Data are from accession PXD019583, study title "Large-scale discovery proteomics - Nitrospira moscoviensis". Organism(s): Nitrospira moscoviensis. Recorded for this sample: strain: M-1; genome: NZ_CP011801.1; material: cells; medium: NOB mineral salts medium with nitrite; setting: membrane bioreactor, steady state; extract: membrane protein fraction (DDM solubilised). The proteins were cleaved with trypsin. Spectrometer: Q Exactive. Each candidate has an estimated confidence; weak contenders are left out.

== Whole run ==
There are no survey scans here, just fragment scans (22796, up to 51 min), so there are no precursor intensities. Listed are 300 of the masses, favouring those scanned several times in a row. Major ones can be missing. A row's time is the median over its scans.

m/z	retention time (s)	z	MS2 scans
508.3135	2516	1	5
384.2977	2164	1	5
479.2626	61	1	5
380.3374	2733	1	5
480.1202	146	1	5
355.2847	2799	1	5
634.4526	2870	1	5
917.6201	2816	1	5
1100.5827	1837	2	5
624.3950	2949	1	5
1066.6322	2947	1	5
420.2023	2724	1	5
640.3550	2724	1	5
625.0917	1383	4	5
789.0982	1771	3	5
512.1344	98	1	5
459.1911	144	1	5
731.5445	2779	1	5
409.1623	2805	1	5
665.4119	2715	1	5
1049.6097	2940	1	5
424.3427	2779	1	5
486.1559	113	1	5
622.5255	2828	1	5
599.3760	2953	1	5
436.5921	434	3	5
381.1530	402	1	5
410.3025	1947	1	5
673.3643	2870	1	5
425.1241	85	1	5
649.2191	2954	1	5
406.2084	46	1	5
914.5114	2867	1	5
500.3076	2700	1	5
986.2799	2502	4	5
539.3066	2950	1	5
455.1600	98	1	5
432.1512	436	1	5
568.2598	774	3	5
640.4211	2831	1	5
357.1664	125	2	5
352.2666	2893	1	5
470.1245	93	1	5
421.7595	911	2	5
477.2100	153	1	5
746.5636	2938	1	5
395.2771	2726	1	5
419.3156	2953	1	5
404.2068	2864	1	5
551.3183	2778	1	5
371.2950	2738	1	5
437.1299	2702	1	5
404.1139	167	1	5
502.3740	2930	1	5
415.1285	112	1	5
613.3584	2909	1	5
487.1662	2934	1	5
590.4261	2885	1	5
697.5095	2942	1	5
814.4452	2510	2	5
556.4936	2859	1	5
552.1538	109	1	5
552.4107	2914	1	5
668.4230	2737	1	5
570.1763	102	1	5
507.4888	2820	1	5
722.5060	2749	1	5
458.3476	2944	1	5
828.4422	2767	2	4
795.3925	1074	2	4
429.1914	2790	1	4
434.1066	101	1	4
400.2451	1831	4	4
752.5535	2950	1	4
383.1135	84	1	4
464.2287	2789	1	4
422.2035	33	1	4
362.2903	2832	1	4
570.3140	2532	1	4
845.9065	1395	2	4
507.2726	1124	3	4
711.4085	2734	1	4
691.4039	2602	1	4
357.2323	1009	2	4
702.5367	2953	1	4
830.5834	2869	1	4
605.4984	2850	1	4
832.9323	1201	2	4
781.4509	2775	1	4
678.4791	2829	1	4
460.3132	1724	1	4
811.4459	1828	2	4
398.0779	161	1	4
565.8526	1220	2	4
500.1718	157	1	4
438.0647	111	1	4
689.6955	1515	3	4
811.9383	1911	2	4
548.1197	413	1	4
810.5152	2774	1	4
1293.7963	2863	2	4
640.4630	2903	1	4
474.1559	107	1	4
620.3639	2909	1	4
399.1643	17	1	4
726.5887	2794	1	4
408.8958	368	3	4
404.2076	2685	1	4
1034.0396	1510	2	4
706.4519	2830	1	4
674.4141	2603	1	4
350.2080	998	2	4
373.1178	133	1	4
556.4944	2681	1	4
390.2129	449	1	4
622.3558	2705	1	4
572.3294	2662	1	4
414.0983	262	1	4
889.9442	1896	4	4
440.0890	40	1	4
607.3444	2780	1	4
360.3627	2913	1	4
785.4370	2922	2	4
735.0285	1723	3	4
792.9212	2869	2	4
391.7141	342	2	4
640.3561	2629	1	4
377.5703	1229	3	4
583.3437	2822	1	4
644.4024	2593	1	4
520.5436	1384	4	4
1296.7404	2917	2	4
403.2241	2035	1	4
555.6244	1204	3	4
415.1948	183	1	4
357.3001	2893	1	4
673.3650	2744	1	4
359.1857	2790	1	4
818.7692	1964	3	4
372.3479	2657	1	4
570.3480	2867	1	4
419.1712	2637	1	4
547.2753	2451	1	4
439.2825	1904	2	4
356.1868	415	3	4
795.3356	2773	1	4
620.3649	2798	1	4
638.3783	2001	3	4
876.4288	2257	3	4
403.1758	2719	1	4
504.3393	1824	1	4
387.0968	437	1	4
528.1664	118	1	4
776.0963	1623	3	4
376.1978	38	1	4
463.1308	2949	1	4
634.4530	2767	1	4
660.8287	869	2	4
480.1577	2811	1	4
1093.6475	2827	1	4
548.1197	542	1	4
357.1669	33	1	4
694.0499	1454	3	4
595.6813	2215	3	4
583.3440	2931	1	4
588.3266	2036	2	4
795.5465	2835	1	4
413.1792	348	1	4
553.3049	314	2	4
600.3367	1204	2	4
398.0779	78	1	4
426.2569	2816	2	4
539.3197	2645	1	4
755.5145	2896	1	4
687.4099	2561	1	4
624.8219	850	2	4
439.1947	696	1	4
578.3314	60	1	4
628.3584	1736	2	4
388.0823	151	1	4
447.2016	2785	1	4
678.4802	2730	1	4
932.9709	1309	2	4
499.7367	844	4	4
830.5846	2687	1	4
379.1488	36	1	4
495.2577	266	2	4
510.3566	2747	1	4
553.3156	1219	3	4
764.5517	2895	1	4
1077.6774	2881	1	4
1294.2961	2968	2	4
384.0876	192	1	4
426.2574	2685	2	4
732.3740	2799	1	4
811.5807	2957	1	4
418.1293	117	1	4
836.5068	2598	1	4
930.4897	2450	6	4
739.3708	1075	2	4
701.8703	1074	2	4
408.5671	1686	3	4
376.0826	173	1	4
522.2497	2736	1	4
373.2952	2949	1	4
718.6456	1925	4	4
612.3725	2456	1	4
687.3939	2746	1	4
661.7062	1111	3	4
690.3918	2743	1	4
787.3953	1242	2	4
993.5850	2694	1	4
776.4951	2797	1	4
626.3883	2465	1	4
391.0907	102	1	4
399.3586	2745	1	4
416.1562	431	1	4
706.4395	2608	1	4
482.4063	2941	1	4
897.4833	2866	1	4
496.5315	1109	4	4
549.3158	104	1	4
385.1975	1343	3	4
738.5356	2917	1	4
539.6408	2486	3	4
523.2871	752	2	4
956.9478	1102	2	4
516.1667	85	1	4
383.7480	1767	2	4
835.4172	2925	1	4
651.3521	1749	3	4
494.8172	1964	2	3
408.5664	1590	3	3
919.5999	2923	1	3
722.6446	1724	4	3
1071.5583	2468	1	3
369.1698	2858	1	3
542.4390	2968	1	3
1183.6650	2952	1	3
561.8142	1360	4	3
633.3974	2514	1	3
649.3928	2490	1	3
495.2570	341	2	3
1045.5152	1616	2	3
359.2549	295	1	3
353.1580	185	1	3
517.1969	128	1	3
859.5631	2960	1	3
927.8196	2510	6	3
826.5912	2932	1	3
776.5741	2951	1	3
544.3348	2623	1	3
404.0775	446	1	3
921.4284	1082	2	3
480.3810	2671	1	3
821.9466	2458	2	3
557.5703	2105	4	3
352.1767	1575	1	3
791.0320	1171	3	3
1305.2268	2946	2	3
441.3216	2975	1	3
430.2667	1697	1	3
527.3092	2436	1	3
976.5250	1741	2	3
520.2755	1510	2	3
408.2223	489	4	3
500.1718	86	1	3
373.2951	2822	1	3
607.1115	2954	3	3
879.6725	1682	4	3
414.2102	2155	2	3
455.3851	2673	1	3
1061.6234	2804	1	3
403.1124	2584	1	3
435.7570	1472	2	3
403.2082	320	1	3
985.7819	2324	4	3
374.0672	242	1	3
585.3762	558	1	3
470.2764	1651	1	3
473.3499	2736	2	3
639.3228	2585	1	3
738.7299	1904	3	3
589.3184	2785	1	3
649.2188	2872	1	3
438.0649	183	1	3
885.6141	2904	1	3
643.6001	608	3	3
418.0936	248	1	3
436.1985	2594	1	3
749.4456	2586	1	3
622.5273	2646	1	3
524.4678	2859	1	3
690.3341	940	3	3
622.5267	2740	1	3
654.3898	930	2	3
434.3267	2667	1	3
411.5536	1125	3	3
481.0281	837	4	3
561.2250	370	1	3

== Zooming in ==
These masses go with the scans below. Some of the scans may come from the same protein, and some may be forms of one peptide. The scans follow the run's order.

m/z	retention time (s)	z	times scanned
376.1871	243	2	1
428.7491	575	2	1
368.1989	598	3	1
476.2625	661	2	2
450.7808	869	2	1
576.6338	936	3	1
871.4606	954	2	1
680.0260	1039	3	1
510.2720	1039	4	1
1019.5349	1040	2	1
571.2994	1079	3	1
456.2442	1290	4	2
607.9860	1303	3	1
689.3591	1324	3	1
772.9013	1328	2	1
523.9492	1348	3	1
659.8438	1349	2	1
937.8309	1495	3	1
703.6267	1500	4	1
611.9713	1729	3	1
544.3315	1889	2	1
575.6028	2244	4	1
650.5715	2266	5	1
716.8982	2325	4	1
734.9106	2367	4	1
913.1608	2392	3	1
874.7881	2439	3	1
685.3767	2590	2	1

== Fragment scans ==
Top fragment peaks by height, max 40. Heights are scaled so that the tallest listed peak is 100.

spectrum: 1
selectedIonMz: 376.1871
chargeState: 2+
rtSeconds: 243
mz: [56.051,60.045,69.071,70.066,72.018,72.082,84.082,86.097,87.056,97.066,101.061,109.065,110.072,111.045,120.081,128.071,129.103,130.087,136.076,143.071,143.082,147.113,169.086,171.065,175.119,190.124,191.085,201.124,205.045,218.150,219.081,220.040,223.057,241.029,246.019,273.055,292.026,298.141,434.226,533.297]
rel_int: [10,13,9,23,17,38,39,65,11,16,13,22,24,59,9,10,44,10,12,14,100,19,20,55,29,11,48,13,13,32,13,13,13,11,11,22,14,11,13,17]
Peptide matches:
1. SMVSEAK [0.98]
From: Uncharacterized protein (NITMOv2_1004, A0A0K2G8Z6)
Ion assignments:
60.045 → a1
72.082 → immonium V
84.082 → immonium K-17
129.103 → y1-18
130.087 → y1-17
147.113 → y1
191.085 → a2
201.124 → y2-17
218.150 → y2
219.081 → b2
434.226 → y4
533.297 → y5

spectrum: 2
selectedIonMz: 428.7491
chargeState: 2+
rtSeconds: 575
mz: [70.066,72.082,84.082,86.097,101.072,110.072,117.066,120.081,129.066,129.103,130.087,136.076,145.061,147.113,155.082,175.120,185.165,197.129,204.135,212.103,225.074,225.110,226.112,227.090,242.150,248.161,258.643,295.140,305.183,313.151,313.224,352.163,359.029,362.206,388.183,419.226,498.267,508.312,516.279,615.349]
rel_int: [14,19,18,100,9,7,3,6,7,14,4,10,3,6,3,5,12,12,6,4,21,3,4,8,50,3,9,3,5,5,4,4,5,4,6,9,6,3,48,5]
Peptide matches:
1. GALVPGGTGK [0.99]
From: Iron(III) dicitrate transport protein FecA (fecA, A0A0K2G9R9)
Ion assignments:
70.066 → immonium P
72.082 → immonium V
84.082 → immonium K-17
86.097 → immonium L/I
101.072 → a2
129.066 → b2
129.103 → y1-18
130.087 → y1-17
147.113 → y1
155.082 → internal-PG
197.129 → internal-VP
204.135 → y2
212.103 → internal-PGG
242.150 → b3
258.643 → y6^2
305.183 → y3
313.151 → internal-PGGT
362.206 → y4
419.226 → y5
498.267 → y6-18
516.279 → y6
615.349 → y7

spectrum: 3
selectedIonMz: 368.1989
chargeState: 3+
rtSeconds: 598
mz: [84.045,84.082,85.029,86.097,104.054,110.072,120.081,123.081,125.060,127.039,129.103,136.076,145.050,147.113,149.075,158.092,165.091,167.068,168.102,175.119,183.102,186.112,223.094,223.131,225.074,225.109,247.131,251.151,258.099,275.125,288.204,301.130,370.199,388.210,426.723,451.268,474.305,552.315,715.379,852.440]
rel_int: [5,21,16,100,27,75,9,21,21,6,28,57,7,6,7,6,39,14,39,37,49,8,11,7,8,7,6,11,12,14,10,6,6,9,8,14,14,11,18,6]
Peptide matches:
1. IHHYTYLR [0.99]
From: Uncharacterized protein (NITMOv2_1004, A0A0K2G8Z6)
Ion assignments:
86.097 → immonium L/I
110.072 → immonium H
136.076 → immonium Y
158.092 → y1-17
175.119 → y1
247.131 → internal-HH-28
251.151 → b2
275.125 → internal-HH
288.204 → y2
301.130 → internal-HY
370.199 → b3-18
388.210 → b3
426.723 → y6^2
451.268 → y3
552.315 → y4
715.379 → y5
852.440 → y6

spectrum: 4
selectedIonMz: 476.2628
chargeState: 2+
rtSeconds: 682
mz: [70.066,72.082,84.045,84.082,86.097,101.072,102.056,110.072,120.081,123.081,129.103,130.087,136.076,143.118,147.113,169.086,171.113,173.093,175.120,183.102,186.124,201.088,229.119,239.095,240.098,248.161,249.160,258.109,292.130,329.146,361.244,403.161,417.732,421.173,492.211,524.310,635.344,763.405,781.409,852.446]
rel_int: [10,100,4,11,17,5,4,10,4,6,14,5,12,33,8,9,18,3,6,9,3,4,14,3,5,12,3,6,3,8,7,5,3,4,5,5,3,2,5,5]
Peptide matches:
1. VAEQYITK [0.99]
From: Stomatin-like protein 2 (Stoml, A0A0K2GK56)
Ion assignments:
72.082 → immonium V
84.045 → immonium E-18
84.082 → immonium K-17
86.097 → immonium L/I
101.072 → immonium Q
102.056 → immonium E
129.103 → y1-18
130.087 → y1-17
136.076 → immonium Y
143.118 → a2
147.113 → y1
171.113 → b2
173.093 → internal-AE-28
201.088 → internal-AE
240.098 → internal-EQ-18
248.161 → y2
258.109 → internal-EQ
292.130 → internal-QY
329.146 → internal-AEQ
361.244 → y3
403.161 → internal-EQY-18
421.173 → internal-EQY
492.211 → internal-AEQY
524.310 → y4
635.344 → y5-17
763.405 → y6-18
781.409 → y6
852.446 → y7

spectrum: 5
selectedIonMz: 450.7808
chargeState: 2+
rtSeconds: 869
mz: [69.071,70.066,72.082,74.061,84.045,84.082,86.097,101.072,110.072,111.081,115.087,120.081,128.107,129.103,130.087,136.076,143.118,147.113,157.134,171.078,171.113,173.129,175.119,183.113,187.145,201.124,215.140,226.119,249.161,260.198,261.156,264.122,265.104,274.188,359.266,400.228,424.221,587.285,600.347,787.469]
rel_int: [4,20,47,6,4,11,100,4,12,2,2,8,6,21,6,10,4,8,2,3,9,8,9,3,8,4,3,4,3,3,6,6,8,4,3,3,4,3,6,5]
Peptide matches:
1. IGANSVVLK [0.99]
From: Serine acetyltransferase (cysE, A0A0K2GG70)
Ion assignments:
72.082 → immonium V
84.082 → immonium K-17
86.097 → immonium L/I
129.103 → y1-18
130.087 → y1-17
143.118 → a2
147.113 → y1
171.113 → b2
260.198 → y2
359.266 → y3
787.469 → y8

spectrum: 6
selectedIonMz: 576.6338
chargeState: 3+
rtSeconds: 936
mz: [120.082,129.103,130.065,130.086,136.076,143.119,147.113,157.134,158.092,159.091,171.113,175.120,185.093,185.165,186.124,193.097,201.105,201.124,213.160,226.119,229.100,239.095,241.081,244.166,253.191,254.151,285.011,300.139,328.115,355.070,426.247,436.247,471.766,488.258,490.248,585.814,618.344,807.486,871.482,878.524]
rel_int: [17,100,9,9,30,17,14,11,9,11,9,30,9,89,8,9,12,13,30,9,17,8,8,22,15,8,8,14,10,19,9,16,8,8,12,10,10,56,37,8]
Peptide matches:
1. LVEESPMAPGVKPM[Oxidation]AR [0.90]
From: Uncharacterized protein (NITMOv2_1004, A0A0K2G8Z6)
Ion assignments:
158.092 → y1-17
175.120 → y1
185.165 → a2
213.160 → b2
226.119 → internal-APG
254.151 → internal-PGV
300.139 → internal-PMA
426.247 → y4-64
436.247 → y8^2
471.766 → y9^2
490.248 → y4
585.814 → y11^2
618.344 → y5
807.486 → y8-64
871.482 → y8
878.524 → y9-64

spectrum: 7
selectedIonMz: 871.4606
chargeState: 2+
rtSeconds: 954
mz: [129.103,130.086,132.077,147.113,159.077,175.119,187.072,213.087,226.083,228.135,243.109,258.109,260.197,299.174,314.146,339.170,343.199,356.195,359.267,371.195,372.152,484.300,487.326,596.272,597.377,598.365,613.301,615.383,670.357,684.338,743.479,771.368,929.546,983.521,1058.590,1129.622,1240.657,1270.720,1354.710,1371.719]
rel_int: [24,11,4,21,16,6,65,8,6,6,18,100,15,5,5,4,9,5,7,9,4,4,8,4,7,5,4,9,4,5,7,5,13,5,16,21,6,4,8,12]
Peptide matches:
1. DAAINQAEGEKQQVIK [0.99]
From: Stomatin-like protein 2 (Stoml, A0A0K2GK56)
Ion assignments:
129.103 → y1-18
130.086 → y1-17
147.113 → y1
159.077 → a2
187.072 → b2
228.135 → internal-IN
243.109 → internal-NQ
258.109 → b3
260.197 → y2
299.174 → internal-AIN
314.146 → internal-NQA
343.199 → a4
356.195 → internal-INQ
359.267 → y3
371.195 → b4
487.326 → y4
596.272 → b6-17
598.365 → y5-17
613.301 → b6
615.383 → y5
684.338 → b7
743.479 → y6
929.546 → y8
1058.590 → y9
1129.622 → y10
1240.657 → y11-17
1354.710 → y12-17
1371.719 → y12

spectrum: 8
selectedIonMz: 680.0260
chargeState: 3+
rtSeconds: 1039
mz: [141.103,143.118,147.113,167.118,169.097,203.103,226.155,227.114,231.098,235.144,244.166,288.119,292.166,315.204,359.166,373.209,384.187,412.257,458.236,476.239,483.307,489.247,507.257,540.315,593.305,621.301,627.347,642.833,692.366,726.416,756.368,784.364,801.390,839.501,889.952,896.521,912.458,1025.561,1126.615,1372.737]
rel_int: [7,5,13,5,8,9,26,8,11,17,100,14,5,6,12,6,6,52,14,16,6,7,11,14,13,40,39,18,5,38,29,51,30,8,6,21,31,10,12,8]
Peptide matches:
1. SRDVYYKTEGIVSGAPAPK [0.99]
From: Cytochrome ubiquinol oxidase subunit I (NITMOv2_3643, A0A0K2GGF2)
Ion assignments:
141.103 → internal-AP-28
147.113 → y1
169.097 → internal-AP
203.103 → internal-TE-28
226.155 → y2-18
227.114 → b2-17
231.098 → internal-TE
244.166 → y2
288.119 → internal-TEG
292.166 → internal-YK
315.204 → y3
359.166 → b3
412.257 → y4
458.236 → b4
507.257 → b8^2
540.315 → y6
593.305 → a5
621.301 → b5
627.347 → y7
726.416 → y8
756.368 → a6
784.364 → b6
839.501 → y9
896.521 → y10
912.458 → b7
1025.561 → y11
1126.615 → y12

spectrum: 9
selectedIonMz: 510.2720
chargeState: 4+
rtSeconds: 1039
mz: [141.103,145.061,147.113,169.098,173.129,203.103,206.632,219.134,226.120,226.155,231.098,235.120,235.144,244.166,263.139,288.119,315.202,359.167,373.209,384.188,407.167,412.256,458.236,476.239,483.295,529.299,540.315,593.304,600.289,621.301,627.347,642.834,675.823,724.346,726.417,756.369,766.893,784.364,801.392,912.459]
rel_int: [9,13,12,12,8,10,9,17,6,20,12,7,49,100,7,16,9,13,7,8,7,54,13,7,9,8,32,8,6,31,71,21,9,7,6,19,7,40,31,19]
The same neutral mass as scan 8, in a different charge state and at about the same time. Shared peaks include scan 8's b7, y1, y2, y3, y4, y6, y7 and y8.
Peptide matches:
1. SRDVYYKTEGIVSGAPAPK [0.99]
From: Cytochrome ubiquinol oxidase subunit I (NITMOv2_3643, A0A0K2GGF2)
Ion assignments:
141.103 → internal-AP-28
145.061 → internal-SG
147.113 → y1
169.098 → internal-AP
203.103 → internal-TE-28
206.632 → y4^2
226.120 → internal-GAP
226.155 → y2-18
231.098 → internal-TE
235.144 → internal-VY-28
244.166 → y2
263.139 → internal-VY
288.119 → internal-TEG
315.202 → y3
359.167 → b3
412.256 → y4
458.236 → b4
483.295 → y5
540.315 → y6
593.304 → a5
600.289 → b10^2
621.301 → b5
627.347 → y7
726.417 → y8
756.369 → a6
784.364 → b6
912.459 → b7

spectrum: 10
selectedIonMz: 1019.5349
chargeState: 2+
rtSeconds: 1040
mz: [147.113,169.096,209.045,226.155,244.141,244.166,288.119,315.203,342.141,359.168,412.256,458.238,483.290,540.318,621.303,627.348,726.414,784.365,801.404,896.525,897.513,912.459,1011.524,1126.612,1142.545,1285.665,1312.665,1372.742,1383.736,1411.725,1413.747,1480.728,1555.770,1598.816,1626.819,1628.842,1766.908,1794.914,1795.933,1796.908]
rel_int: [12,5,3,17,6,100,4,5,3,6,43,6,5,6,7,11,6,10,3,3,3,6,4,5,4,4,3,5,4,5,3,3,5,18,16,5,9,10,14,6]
Same neutral mass as scan 8, at another charge and at about the same time. The peaks in common include scan 8's y2, y3, y4, y6, y7, y8, y10 and y12.
Peptide matches:
1. SRDVYYKTEGIVSGAPAPK [0.99]
From: Cytochrome ubiquinol oxidase subunit I (NITMOv2_3643, A0A0K2GGF2)
Ion assignments:
147.113 → y1
169.096 → internal-AP
226.155 → y2-18
244.141 → b2
244.166 → y2
288.119 → internal-TEG
315.203 → y3
342.141 → b3-17
359.168 → b3
412.256 → y4
458.238 → b4
483.290 → y5
540.318 → y6
621.303 → b5
627.348 → y7
726.414 → y8
784.365 → b6
896.525 → y10
912.459 → b7
1126.612 → y12
1142.545 → b9
1312.665 → b11
1383.736 → a12
1411.725 → b12
1555.770 → b14
1598.816 → a15
1626.819 → b15
1766.908 → a17
1794.914 → b17

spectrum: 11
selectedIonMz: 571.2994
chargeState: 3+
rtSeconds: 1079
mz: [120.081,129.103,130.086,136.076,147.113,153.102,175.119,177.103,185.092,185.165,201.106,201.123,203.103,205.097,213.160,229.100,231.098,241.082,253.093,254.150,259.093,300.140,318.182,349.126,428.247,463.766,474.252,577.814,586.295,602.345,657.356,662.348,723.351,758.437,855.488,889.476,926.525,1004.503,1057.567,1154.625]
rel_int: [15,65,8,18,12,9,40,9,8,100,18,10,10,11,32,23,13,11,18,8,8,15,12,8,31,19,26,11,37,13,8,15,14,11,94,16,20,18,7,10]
Compared with scan 6, the neutral mass is about 16.00 Da lighter. Shared peaks include scan 6's b2 and y1. Shifted by that mass, divided by the ion's charge: scan 6's y4 to 474.252, y5 to 602.345, y8 to 855.488, y8^2 to 428.247, y9^2 to 463.766.
Peptide matches:
1. LVEESPMAPGVKPMAR [0.90]
From: Uncharacterized protein (NITMOv2_1004, A0A0K2G8Z6)
Ion assignments:
175.119 → y1
185.092 → internal-SP
185.165 → a2
201.106 → internal-PM-28
213.160 → b2
229.100 → internal-PM
231.098 → internal-EE-28
241.082 → internal-EE-18
254.150 → internal-PGV
259.093 → internal-EE
300.140 → internal-PMA
428.247 → y8^2
463.766 → y9^2
474.252 → y4
577.814 → y11^2
602.345 → y5
758.437 → y7
855.488 → y8
926.525 → y9
1057.567 → y10
1154.625 → y11

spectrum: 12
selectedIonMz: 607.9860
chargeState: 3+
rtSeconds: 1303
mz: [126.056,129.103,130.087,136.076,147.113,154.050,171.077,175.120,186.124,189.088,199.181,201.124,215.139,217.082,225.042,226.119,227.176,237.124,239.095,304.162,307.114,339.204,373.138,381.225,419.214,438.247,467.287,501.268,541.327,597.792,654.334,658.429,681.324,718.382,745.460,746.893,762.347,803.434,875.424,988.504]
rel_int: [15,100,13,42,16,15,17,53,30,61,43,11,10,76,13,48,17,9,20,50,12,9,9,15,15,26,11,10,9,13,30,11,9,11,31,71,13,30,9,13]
Peptide matches:
1. SEIGKIELDRTFEER [0.99]
From: Stomatin-like protein 2 (Stoml, A0A0K2GK56)
Ion assignments:
175.120 → y1
186.124 → internal-GK
189.088 → a2
217.082 → b2
304.162 → y2
419.214 → y6^2
597.792 → y9^2
654.334 → y10^2
681.324 → y5
718.382 → y11^2
746.893 → y12^2
803.434 → y13^2

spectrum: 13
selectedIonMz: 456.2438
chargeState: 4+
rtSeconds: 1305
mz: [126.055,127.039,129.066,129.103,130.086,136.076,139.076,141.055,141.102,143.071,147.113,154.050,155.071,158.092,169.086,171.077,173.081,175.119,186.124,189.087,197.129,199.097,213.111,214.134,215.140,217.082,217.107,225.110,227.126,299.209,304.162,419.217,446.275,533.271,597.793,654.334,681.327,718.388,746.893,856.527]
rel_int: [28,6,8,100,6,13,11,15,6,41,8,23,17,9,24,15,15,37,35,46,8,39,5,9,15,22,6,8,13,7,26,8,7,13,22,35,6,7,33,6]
Same neutral mass as scan 12, at another charge and at about the same time. Recurring here: that scan's y1, y2, y5, y6^2, y9^2, y10^2, y11^2 and y12^2.
Peptide matches:
1. SEIGKIELDRTFEER [0.90]
From: Stomatin-like protein 2 (Stoml, A0A0K2GK56)
Ion assignments:
158.092 → y1-17
175.119 → y1
189.087 → a2
217.082 → b2
217.107 → y3^2
299.209 → internal-IGK
304.162 → y2
419.217 → y6^2
533.271 → y8^2
597.793 → y9^2
654.334 → y10^2
681.327 → y5
718.388 → y11^2
746.893 → y12^2

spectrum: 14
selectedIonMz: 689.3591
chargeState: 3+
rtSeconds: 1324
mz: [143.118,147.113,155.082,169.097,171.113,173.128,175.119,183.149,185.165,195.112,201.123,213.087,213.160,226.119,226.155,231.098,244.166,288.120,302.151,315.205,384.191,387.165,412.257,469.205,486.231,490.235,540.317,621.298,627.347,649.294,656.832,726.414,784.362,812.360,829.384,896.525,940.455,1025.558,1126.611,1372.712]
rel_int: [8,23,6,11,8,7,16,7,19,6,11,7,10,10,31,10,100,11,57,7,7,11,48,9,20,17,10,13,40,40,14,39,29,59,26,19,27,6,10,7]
Relative to scan 9, this peptide measures about 28.00 Da heavier. Recurring here: scan 9's y1, y2, y3, y4, y6, y7 and y8. Moved by the same mass: that scan's b3 to 387.165, b4 to 486.231, b5 to 649.294, b6 to 812.360, b7 to 940.455.
Peptide matches:
1. [Formyl]-SRDVYYKTEGIVSGAPAPK [0.85]
From: Cytochrome ubiquinol oxidase subunit I (NITMOv2_3643, A0A0K2GGF2)
Ion assignments:
143.118 → internal-GI-28
147.113 → y1
169.097 → internal-AP
171.113 → internal-GI
185.165 → internal-IV-28
213.087 → internal-TE-18
213.160 → internal-IV
226.119 → internal-GAP
226.155 → y2-18
231.098 → internal-TE
244.166 → y2
288.120 → internal-TEG
315.205 → y3
387.165 → b3
412.257 → y4
469.205 → b4-17
486.231 → b4
540.317 → y6
621.298 → a5
627.347 → y7
649.294 → b5
726.414 → y8
784.362 → a6
812.360 → b6
896.525 → y10
940.455 → b7
1025.558 → y11
1126.611 → y12

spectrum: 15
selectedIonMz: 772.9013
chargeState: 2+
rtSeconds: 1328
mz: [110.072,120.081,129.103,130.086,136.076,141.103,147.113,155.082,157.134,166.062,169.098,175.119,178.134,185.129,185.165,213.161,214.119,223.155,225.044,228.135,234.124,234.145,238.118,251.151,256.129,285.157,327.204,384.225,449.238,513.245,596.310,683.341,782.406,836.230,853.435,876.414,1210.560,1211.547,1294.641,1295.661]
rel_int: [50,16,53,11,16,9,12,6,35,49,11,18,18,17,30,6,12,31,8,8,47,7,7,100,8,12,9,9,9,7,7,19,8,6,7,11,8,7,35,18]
Peptide matches:
1. LHPASWAVSFSGSAK [0.99]
From: Uncharacterized protein (NITMOv2_1004, A0A0K2G8Z6)
Ion assignments:
110.072 → immonium H
120.081 → immonium F
129.103 → y1-18
130.086 → y1-17
141.103 → internal-PA-28
147.113 → y1
169.098 → internal-PA
223.155 → a2
238.118 → internal-PAS-18
251.151 → b2
256.129 → internal-PAS
449.238 → y5
513.245 → internal-PASWA
596.310 → y6
683.341 → y7
782.406 → y8
853.435 → y9
1294.641 → y13

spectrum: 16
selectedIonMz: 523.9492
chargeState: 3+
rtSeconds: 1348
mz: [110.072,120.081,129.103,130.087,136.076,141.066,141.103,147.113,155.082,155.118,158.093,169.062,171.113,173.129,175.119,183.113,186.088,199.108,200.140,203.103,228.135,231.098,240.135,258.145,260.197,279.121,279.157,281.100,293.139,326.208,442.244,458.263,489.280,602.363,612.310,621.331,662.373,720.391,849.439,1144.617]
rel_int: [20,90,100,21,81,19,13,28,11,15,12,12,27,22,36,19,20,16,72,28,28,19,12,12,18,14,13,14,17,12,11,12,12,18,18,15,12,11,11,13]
Peptide matches:
1. NITPPKDVLNAMEK [0.90]
From: Stomatin-like protein 2 (Stoml, A0A0K2GK56)
Ion assignments:
129.103 → y1-18
130.087 → y1-17
147.113 → y1
200.140 → a2
228.135 → b2
258.145 → y2-18
621.331 → y11^2
1144.617 → y10

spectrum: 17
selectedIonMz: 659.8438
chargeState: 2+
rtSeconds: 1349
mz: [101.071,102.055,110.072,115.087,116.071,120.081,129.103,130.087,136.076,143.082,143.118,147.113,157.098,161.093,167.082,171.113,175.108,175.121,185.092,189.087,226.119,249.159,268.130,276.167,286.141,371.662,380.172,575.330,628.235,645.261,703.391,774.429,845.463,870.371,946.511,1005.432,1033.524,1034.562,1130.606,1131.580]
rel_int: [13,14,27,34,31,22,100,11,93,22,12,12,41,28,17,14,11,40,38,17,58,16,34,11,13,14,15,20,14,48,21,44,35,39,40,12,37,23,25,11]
Peptide matches:
1. STPSTAAQWLTR [0.99]
From: Uncharacterized protein (NITMOv2_1004, A0A0K2G8Z6)
Ion assignments:
101.071 → immonium Q
161.093 → a2
175.121 → y1
189.087 → b2
268.130 → b3-18
276.167 → y2
286.141 → b3
575.330 → y4
703.391 → y5
774.429 → y6
845.463 → y7
946.511 → y8
1130.606 → y10

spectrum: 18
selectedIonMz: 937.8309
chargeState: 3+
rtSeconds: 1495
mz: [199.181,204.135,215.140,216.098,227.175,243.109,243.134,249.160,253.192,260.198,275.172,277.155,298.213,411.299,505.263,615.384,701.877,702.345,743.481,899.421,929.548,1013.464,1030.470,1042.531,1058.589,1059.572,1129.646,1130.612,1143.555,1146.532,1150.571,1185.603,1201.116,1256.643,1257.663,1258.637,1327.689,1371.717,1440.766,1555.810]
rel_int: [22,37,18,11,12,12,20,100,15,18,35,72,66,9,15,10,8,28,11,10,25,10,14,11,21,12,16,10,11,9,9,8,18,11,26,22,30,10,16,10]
Compared with scan 7, the neutral mass is about 1069.56 Da heavier. Recurring here: that scan's y2, y5, y6, y8, y9 and y12. Moved by the same mass: scan 7's b2 to 1256.643 (b12 here), b3 to 1327.689 (b13 here), b4 to 1440.766 (b14 here).
Peptide matches:
1. ALILTSEGERDAAINQAEGEKQQVIK [0.90]
From: Stomatin-like protein 2 (Stoml, A0A0K2GK56)
Ion assignments:
260.198 → y2
298.213 → b3
411.299 → b4
615.384 → y5
743.481 → y6
929.548 → y8
1042.531 → y19^2
1058.589 → y9
1150.571 → y21^2
1185.603 → b11
1201.116 → y22^2
1256.643 → b12
1257.663 → y11
1327.689 → b13
1371.717 → y12
1440.766 → b14

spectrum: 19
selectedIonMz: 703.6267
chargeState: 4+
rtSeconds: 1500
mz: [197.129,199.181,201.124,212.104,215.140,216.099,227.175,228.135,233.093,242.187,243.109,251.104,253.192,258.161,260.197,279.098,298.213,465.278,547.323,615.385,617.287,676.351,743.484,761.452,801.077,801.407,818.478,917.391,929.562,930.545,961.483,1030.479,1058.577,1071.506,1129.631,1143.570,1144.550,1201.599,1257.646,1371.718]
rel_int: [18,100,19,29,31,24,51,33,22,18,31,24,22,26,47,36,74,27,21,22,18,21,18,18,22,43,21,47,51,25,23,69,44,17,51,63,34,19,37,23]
Same neutral mass as scan 18, in a different charge state and at about the same time. Shared peaks include that scan's b3, y2, y5, y6, y9 and y12.
Peptide matches:
1. ALILTSEGERDAAINQAEGEKQQVIK [0.90]
From: Stomatin-like protein 2 (Stoml, A0A0K2GK56)
Ion assignments:
242.187 → y2-18
260.197 → y2
298.213 → b3
465.278 → y8^2
615.385 → y5
676.351 → y18^3
743.484 → y6
801.077 → y22^3
801.407 → y22^3 isotope
961.483 → b19-18^2
1058.577 → y9
1129.631 → y10
1257.646 → y23^2
1371.718 → y12

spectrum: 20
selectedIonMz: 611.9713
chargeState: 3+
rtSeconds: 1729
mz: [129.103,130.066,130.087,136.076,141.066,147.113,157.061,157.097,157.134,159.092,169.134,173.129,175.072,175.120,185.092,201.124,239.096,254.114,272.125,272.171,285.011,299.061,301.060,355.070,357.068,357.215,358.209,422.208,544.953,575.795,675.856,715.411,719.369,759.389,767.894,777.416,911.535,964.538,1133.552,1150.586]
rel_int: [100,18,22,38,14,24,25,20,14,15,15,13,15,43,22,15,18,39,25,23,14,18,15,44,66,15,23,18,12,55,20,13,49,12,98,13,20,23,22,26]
Peptide matches:
1. SDPPSSIPFEWYRPR [0.99]
From: Uncharacterized protein (NITMOv2_1004, A0A0K2G8Z6)
Ion assignments:
136.076 → immonium Y
157.097 → internal-PS-28
159.092 → immonium W
173.129 → internal-SI-28
175.072 → a2
175.120 → y1
185.092 → internal-PS
201.124 → internal-SI
272.125 → a3
272.171 → y2
575.795 → y8^2
675.856 → y10^2
719.369 → y11^2
759.389 → y12-17^2
767.894 → y12^2
777.416 → y5
1133.552 → y8-17
1150.586 → y8

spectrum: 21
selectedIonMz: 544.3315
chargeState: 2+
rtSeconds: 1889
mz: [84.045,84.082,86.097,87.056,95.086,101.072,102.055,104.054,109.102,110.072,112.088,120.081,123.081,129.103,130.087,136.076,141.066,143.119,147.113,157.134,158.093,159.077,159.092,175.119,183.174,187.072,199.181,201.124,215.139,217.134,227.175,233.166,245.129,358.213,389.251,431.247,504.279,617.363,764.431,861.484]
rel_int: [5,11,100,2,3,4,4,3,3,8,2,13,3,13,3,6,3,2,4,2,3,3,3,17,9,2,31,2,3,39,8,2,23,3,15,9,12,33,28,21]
Peptide matches:
1. LLPFIDTIR [0.99]
From: Stomatin-like protein 2 (Stoml, A0A0K2GK56)
Ion assignments:
86.097 → immonium L/I
112.088 → immonium R-17
120.081 → immonium F
158.093 → y1-17
175.119 → y1
199.181 → a2
215.139 → internal-TI
217.134 → internal-PF-28
227.175 → b2
245.129 → internal-PF
358.213 → internal-LPF
389.251 → y3
431.247 → y7^2
504.279 → y4
617.363 → y5
764.431 → y6
861.484 → y7

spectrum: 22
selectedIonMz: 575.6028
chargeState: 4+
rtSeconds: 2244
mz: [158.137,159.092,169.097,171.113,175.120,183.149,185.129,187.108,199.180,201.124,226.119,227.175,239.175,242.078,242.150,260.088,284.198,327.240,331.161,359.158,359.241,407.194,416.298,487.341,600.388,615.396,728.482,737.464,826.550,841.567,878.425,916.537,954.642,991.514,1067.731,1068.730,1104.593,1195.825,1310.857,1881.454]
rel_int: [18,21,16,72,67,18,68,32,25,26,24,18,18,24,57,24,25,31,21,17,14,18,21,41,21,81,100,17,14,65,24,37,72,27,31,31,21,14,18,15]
Peptide matches:
1. AIGILGSDVYDKLLILQALRK [0.99]
From: Uncharacterized protein (NITMOv2_1004, A0A0K2G8Z6)
Ion assignments:
171.113 → internal-IG
185.129 → b2
199.180 → internal-IL-28
227.175 → internal-IL
242.078 → internal-GSD-18
242.150 → b3
260.088 → internal-GSD
284.198 → internal-IGI
359.158 → internal-GSDV
407.194 → internal-YDK
416.298 → y3
487.341 → y4
615.396 → y5
728.482 → y6
737.464 → y12^2
841.567 → y7
916.537 → y16^2
954.642 → y8
1067.731 → y9
1068.730 → y9 isotope
1195.825 → y10
1310.857 → y11

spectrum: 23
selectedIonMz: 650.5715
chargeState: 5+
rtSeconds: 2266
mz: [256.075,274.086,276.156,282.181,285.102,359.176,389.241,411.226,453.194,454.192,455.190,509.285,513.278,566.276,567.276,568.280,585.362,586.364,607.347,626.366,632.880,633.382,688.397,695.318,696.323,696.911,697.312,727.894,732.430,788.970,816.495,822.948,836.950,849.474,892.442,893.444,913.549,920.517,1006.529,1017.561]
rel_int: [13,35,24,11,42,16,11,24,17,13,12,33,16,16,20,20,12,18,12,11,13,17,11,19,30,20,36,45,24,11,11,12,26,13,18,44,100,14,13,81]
Peptide matches:
1. RAGLDLVYRPPTDFALAQTLLNELHLRR [0.90]
From: Uncharacterized protein (NITMOv2_1004, A0A0K2G8Z6)
Ion assignments:
513.278 → b5
626.366 → b6
632.880 → y10^2
633.382 → y10^2 isotope
688.397 → y11-17^2
696.911 → y11^2
727.894 → b13^2
732.430 → y12^2
788.970 → y13^2
836.950 → b15^2
920.517 → y7-17

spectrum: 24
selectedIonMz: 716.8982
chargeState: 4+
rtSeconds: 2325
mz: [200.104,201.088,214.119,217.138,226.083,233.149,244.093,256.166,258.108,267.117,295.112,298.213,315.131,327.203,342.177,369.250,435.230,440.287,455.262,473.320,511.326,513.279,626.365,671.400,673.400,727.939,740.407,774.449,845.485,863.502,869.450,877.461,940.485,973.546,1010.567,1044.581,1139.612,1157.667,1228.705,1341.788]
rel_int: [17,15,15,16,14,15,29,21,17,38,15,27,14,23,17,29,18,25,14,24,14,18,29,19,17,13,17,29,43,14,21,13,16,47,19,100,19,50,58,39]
Peptide matches:
1. KQQQINEAEGAAAAILAIAQATAEGLRK [0.99]
From: Stomatin-like protein 2 (Stoml, A0A0K2GK56)
Ion assignments:
200.104 → internal-AQ
201.088 → internal-EA
214.119 → internal-AAA
226.083 → internal-NE-18
244.093 → internal-NE
256.166 → internal-AAI
258.108 → internal-AEG
298.213 → internal-AIL
315.131 → internal-NEA
327.203 → internal-AAAI
369.250 → internal-AAIL
435.230 → b7^2
473.320 → y4
513.279 → b4
626.365 → b5
671.400 → y13^2
673.400 → y6
727.939 → y14^2
740.407 → b6
774.449 → y7
845.485 → y8
869.450 → b7
940.485 → b8
973.546 → y9
1044.581 → y10
1157.667 → y11
1228.705 → y12
1341.788 → y13

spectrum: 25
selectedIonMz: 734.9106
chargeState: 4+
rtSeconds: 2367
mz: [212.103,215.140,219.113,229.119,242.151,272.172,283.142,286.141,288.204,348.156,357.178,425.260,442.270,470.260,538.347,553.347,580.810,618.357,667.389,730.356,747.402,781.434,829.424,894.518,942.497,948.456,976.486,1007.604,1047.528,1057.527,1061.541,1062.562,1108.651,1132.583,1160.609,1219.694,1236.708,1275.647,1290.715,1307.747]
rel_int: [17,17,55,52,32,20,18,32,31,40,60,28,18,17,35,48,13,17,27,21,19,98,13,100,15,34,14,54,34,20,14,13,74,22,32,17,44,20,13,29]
Peptide matches:
1. AGLDLVYRPPTDFALAQTLLNELHLR [0.99]
From: Uncharacterized protein (NITMOv2_1004, A0A0K2G8Z6)
Ion assignments:
215.140 → internal-TL
219.113 → internal-FA
229.119 → internal-LD
242.151 → b3
286.141 → internal-GLD
288.204 → y2
357.178 → b4
425.260 → y3
442.270 → a5
470.260 → b5
538.347 → y4
667.389 → y5
781.434 → y6
894.518 → y7
1007.604 → y8
1108.651 → y9
1236.708 → y10
1290.715 → y22^2
1307.747 → y11

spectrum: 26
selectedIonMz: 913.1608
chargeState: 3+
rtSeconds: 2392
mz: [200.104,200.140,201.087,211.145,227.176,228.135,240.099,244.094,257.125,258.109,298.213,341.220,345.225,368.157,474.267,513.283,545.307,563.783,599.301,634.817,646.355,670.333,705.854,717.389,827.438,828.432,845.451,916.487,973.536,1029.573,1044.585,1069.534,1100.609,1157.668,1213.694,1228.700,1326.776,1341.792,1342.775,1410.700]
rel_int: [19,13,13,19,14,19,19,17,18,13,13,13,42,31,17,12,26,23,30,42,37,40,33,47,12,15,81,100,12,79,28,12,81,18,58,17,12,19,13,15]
Peptide matches:
1. KQQQINEAEGAAAAILAIAQATAEGLR at M+1 [0.99]
From: Stomatin-like protein 2 (Stoml, A0A0K2GK56)
Ion assignments:
200.104 → internal-AQ
200.140 → internal-IN-28
201.087 → internal-EA
227.176 → internal-IL
228.135 → internal-IN
240.099 → internal-AEG-18
244.094 → internal-NE
257.125 → internal-QQ
258.109 → internal-AEG
298.213 → internal-AIL
345.225 → y3
474.267 → y4
513.283 → b4
545.307 → y5
563.783 → b10^2
599.301 → b11^2
634.817 → b12^2
646.355 → y6
670.333 → b13^2
705.854 → b14^2
717.389 → y7
827.438 → y8-18
828.432 → y8-17
845.451 → y8
916.487 → y9
1029.573 → y10
1069.534 → b9
1100.609 → y11
1213.694 → y12
1326.776 → y13
1410.700 → b14

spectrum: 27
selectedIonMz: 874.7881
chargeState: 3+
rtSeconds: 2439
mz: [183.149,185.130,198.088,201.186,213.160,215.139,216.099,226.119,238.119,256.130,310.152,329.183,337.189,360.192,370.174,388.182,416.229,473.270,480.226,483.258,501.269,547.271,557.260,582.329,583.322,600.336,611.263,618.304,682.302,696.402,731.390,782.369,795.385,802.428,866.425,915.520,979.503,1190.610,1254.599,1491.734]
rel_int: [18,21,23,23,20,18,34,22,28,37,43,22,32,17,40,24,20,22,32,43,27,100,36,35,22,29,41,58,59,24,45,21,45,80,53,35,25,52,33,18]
Peptide matches:
1. ATNTLVLPASVSDVGSMIALAMSAM[Oxidation]R [0.85]
From: Stomatin-like protein 2 (Stoml, A0A0K2GK56)
Ion assignments:
185.130 → internal-IA
198.088 → internal-TN-18
213.160 → internal-LV
215.139 → internal-TL
216.099 → internal-TN
238.119 → internal-PAS-18
256.130 → internal-PAS
329.183 → internal-NTL
370.174 → b4-18
388.182 → b4
416.229 → y4-64
473.270 → a5
480.226 → y4
483.258 → b5-18
501.269 → b5
547.271 → y10-17^2
557.260 → internal-PASVSD
582.329 → b6-18
600.336 → b6
611.263 → y5
618.304 → y6-64
682.302 → y6
696.402 → b7-17
731.390 → y7-64
795.385 → y7
802.428 → y8-64
866.425 → y8
979.503 → y9
1190.610 → y12-64
1254.599 → y12
1491.734 → y15-64

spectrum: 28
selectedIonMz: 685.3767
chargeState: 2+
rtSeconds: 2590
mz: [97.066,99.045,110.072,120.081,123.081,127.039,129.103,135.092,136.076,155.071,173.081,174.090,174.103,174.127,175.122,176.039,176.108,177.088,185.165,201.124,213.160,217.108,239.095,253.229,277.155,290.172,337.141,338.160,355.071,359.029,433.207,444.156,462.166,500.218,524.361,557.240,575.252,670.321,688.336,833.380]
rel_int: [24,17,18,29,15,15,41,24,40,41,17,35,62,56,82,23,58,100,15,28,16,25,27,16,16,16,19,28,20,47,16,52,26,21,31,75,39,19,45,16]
Peptide matches: unassigned

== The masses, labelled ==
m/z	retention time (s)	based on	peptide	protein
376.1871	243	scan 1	SMVSEAK	Uncharacterized protein (A0A0K2G8Z6)
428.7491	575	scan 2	GALVPGGTGK	fecA
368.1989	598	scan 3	IHHYTYLR	Uncharacterized protein (A0A0K2G8Z6)
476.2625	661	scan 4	VAEQYITK	Stoml
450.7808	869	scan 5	IGANSVVLK	cysE
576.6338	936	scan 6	LVEESPMAPGVKPM[Oxidation]AR	Uncharacterized protein (A0A0K2G8Z6)
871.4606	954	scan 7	DAAINQAEGEKQQVIK	Stoml
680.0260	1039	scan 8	SRDVYYKTEGIVSGAPAPK	Cytochrome ubiquinol oxidase subunit I (A0A0K2GGF2)
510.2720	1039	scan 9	SRDVYYKTEGIVSGAPAPK	Cytochrome ubiquinol oxidase subunit I (A0A0K2GGF2)
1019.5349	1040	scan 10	SRDVYYKTEGIVSGAPAPK	Cytochrome ubiquinol oxidase subunit I (A0A0K2GGF2)
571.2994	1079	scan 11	LVEESPMAPGVKPMAR	Uncharacterized protein (A0A0K2G8Z6)
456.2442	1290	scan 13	SEIGKIELDRTFEER	Stoml
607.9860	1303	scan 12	SEIGKIELDRTFEER	Stoml
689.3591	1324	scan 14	[Formyl]-SRDVYYKTEGIVSGAPAPK	Cytochrome ubiquinol oxidase subunit I (A0A0K2GGF2)
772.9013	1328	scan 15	LHPASWAVSFSGSAK	Uncharacterized protein (A0A0K2G8Z6)
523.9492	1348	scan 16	NITPPKDVLNAMEK	Stoml
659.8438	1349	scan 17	STPSTAAQWLTR	Uncharacterized protein (A0A0K2G8Z6)
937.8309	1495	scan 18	ALILTSEGERDAAINQAEGEKQQVIK	Stoml
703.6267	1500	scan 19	ALILTSEGERDAAINQAEGEKQQVIK	Stoml
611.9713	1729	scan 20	SDPPSSIPFEWYRPR	Uncharacterized protein (A0A0K2G8Z6)
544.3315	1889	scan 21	LLPFIDTIR	Stoml
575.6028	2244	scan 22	AIGILGSDVYDKLLILQALRK	Uncharacterized protein (A0A0K2G8Z6)
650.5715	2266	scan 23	RAGLDLVYRPPTDFALAQTLLNELHLRR	Uncharacterized protein (A0A0K2G8Z6)
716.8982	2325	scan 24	KQQQINEAEGAAAAILAIAQATAEGLRK	Stoml
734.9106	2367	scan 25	AGLDLVYRPPTDFALAQTLLNELHLR	Uncharacterized protein (A0A0K2G8Z6)
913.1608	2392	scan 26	KQQQINEAEGAAAAILAIAQATAEGLR at M+1	Stoml
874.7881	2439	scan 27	ATNTLVLPASVSDVGSMIALAMSAM[Oxidation]R	Stoml
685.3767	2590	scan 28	unlabelled	-

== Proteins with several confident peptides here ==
- Scans 1, 3, 6, 11, 15, 17, 20, 22, 23 and 25: 9 peptides of Uncharacterized protein (NITMOv2_1004, A0A0K2G8Z6). These scans cover residues 157-171, 217-232, 248-254, 313-340, 405-412, 475-495 and 759-785 of its 1050 residues.
- Scans 4, 7, 12, 13, 16, 18, 19, 21, 24, 26 and 27: 9 peptides of Stomatin-like protein 2 (Stoml, A0A0K2GK56). These scans cover residues 51-59, 121-135, 164-177, 187-212, 218-245, 263-270 and 277-302 of its 312 residues.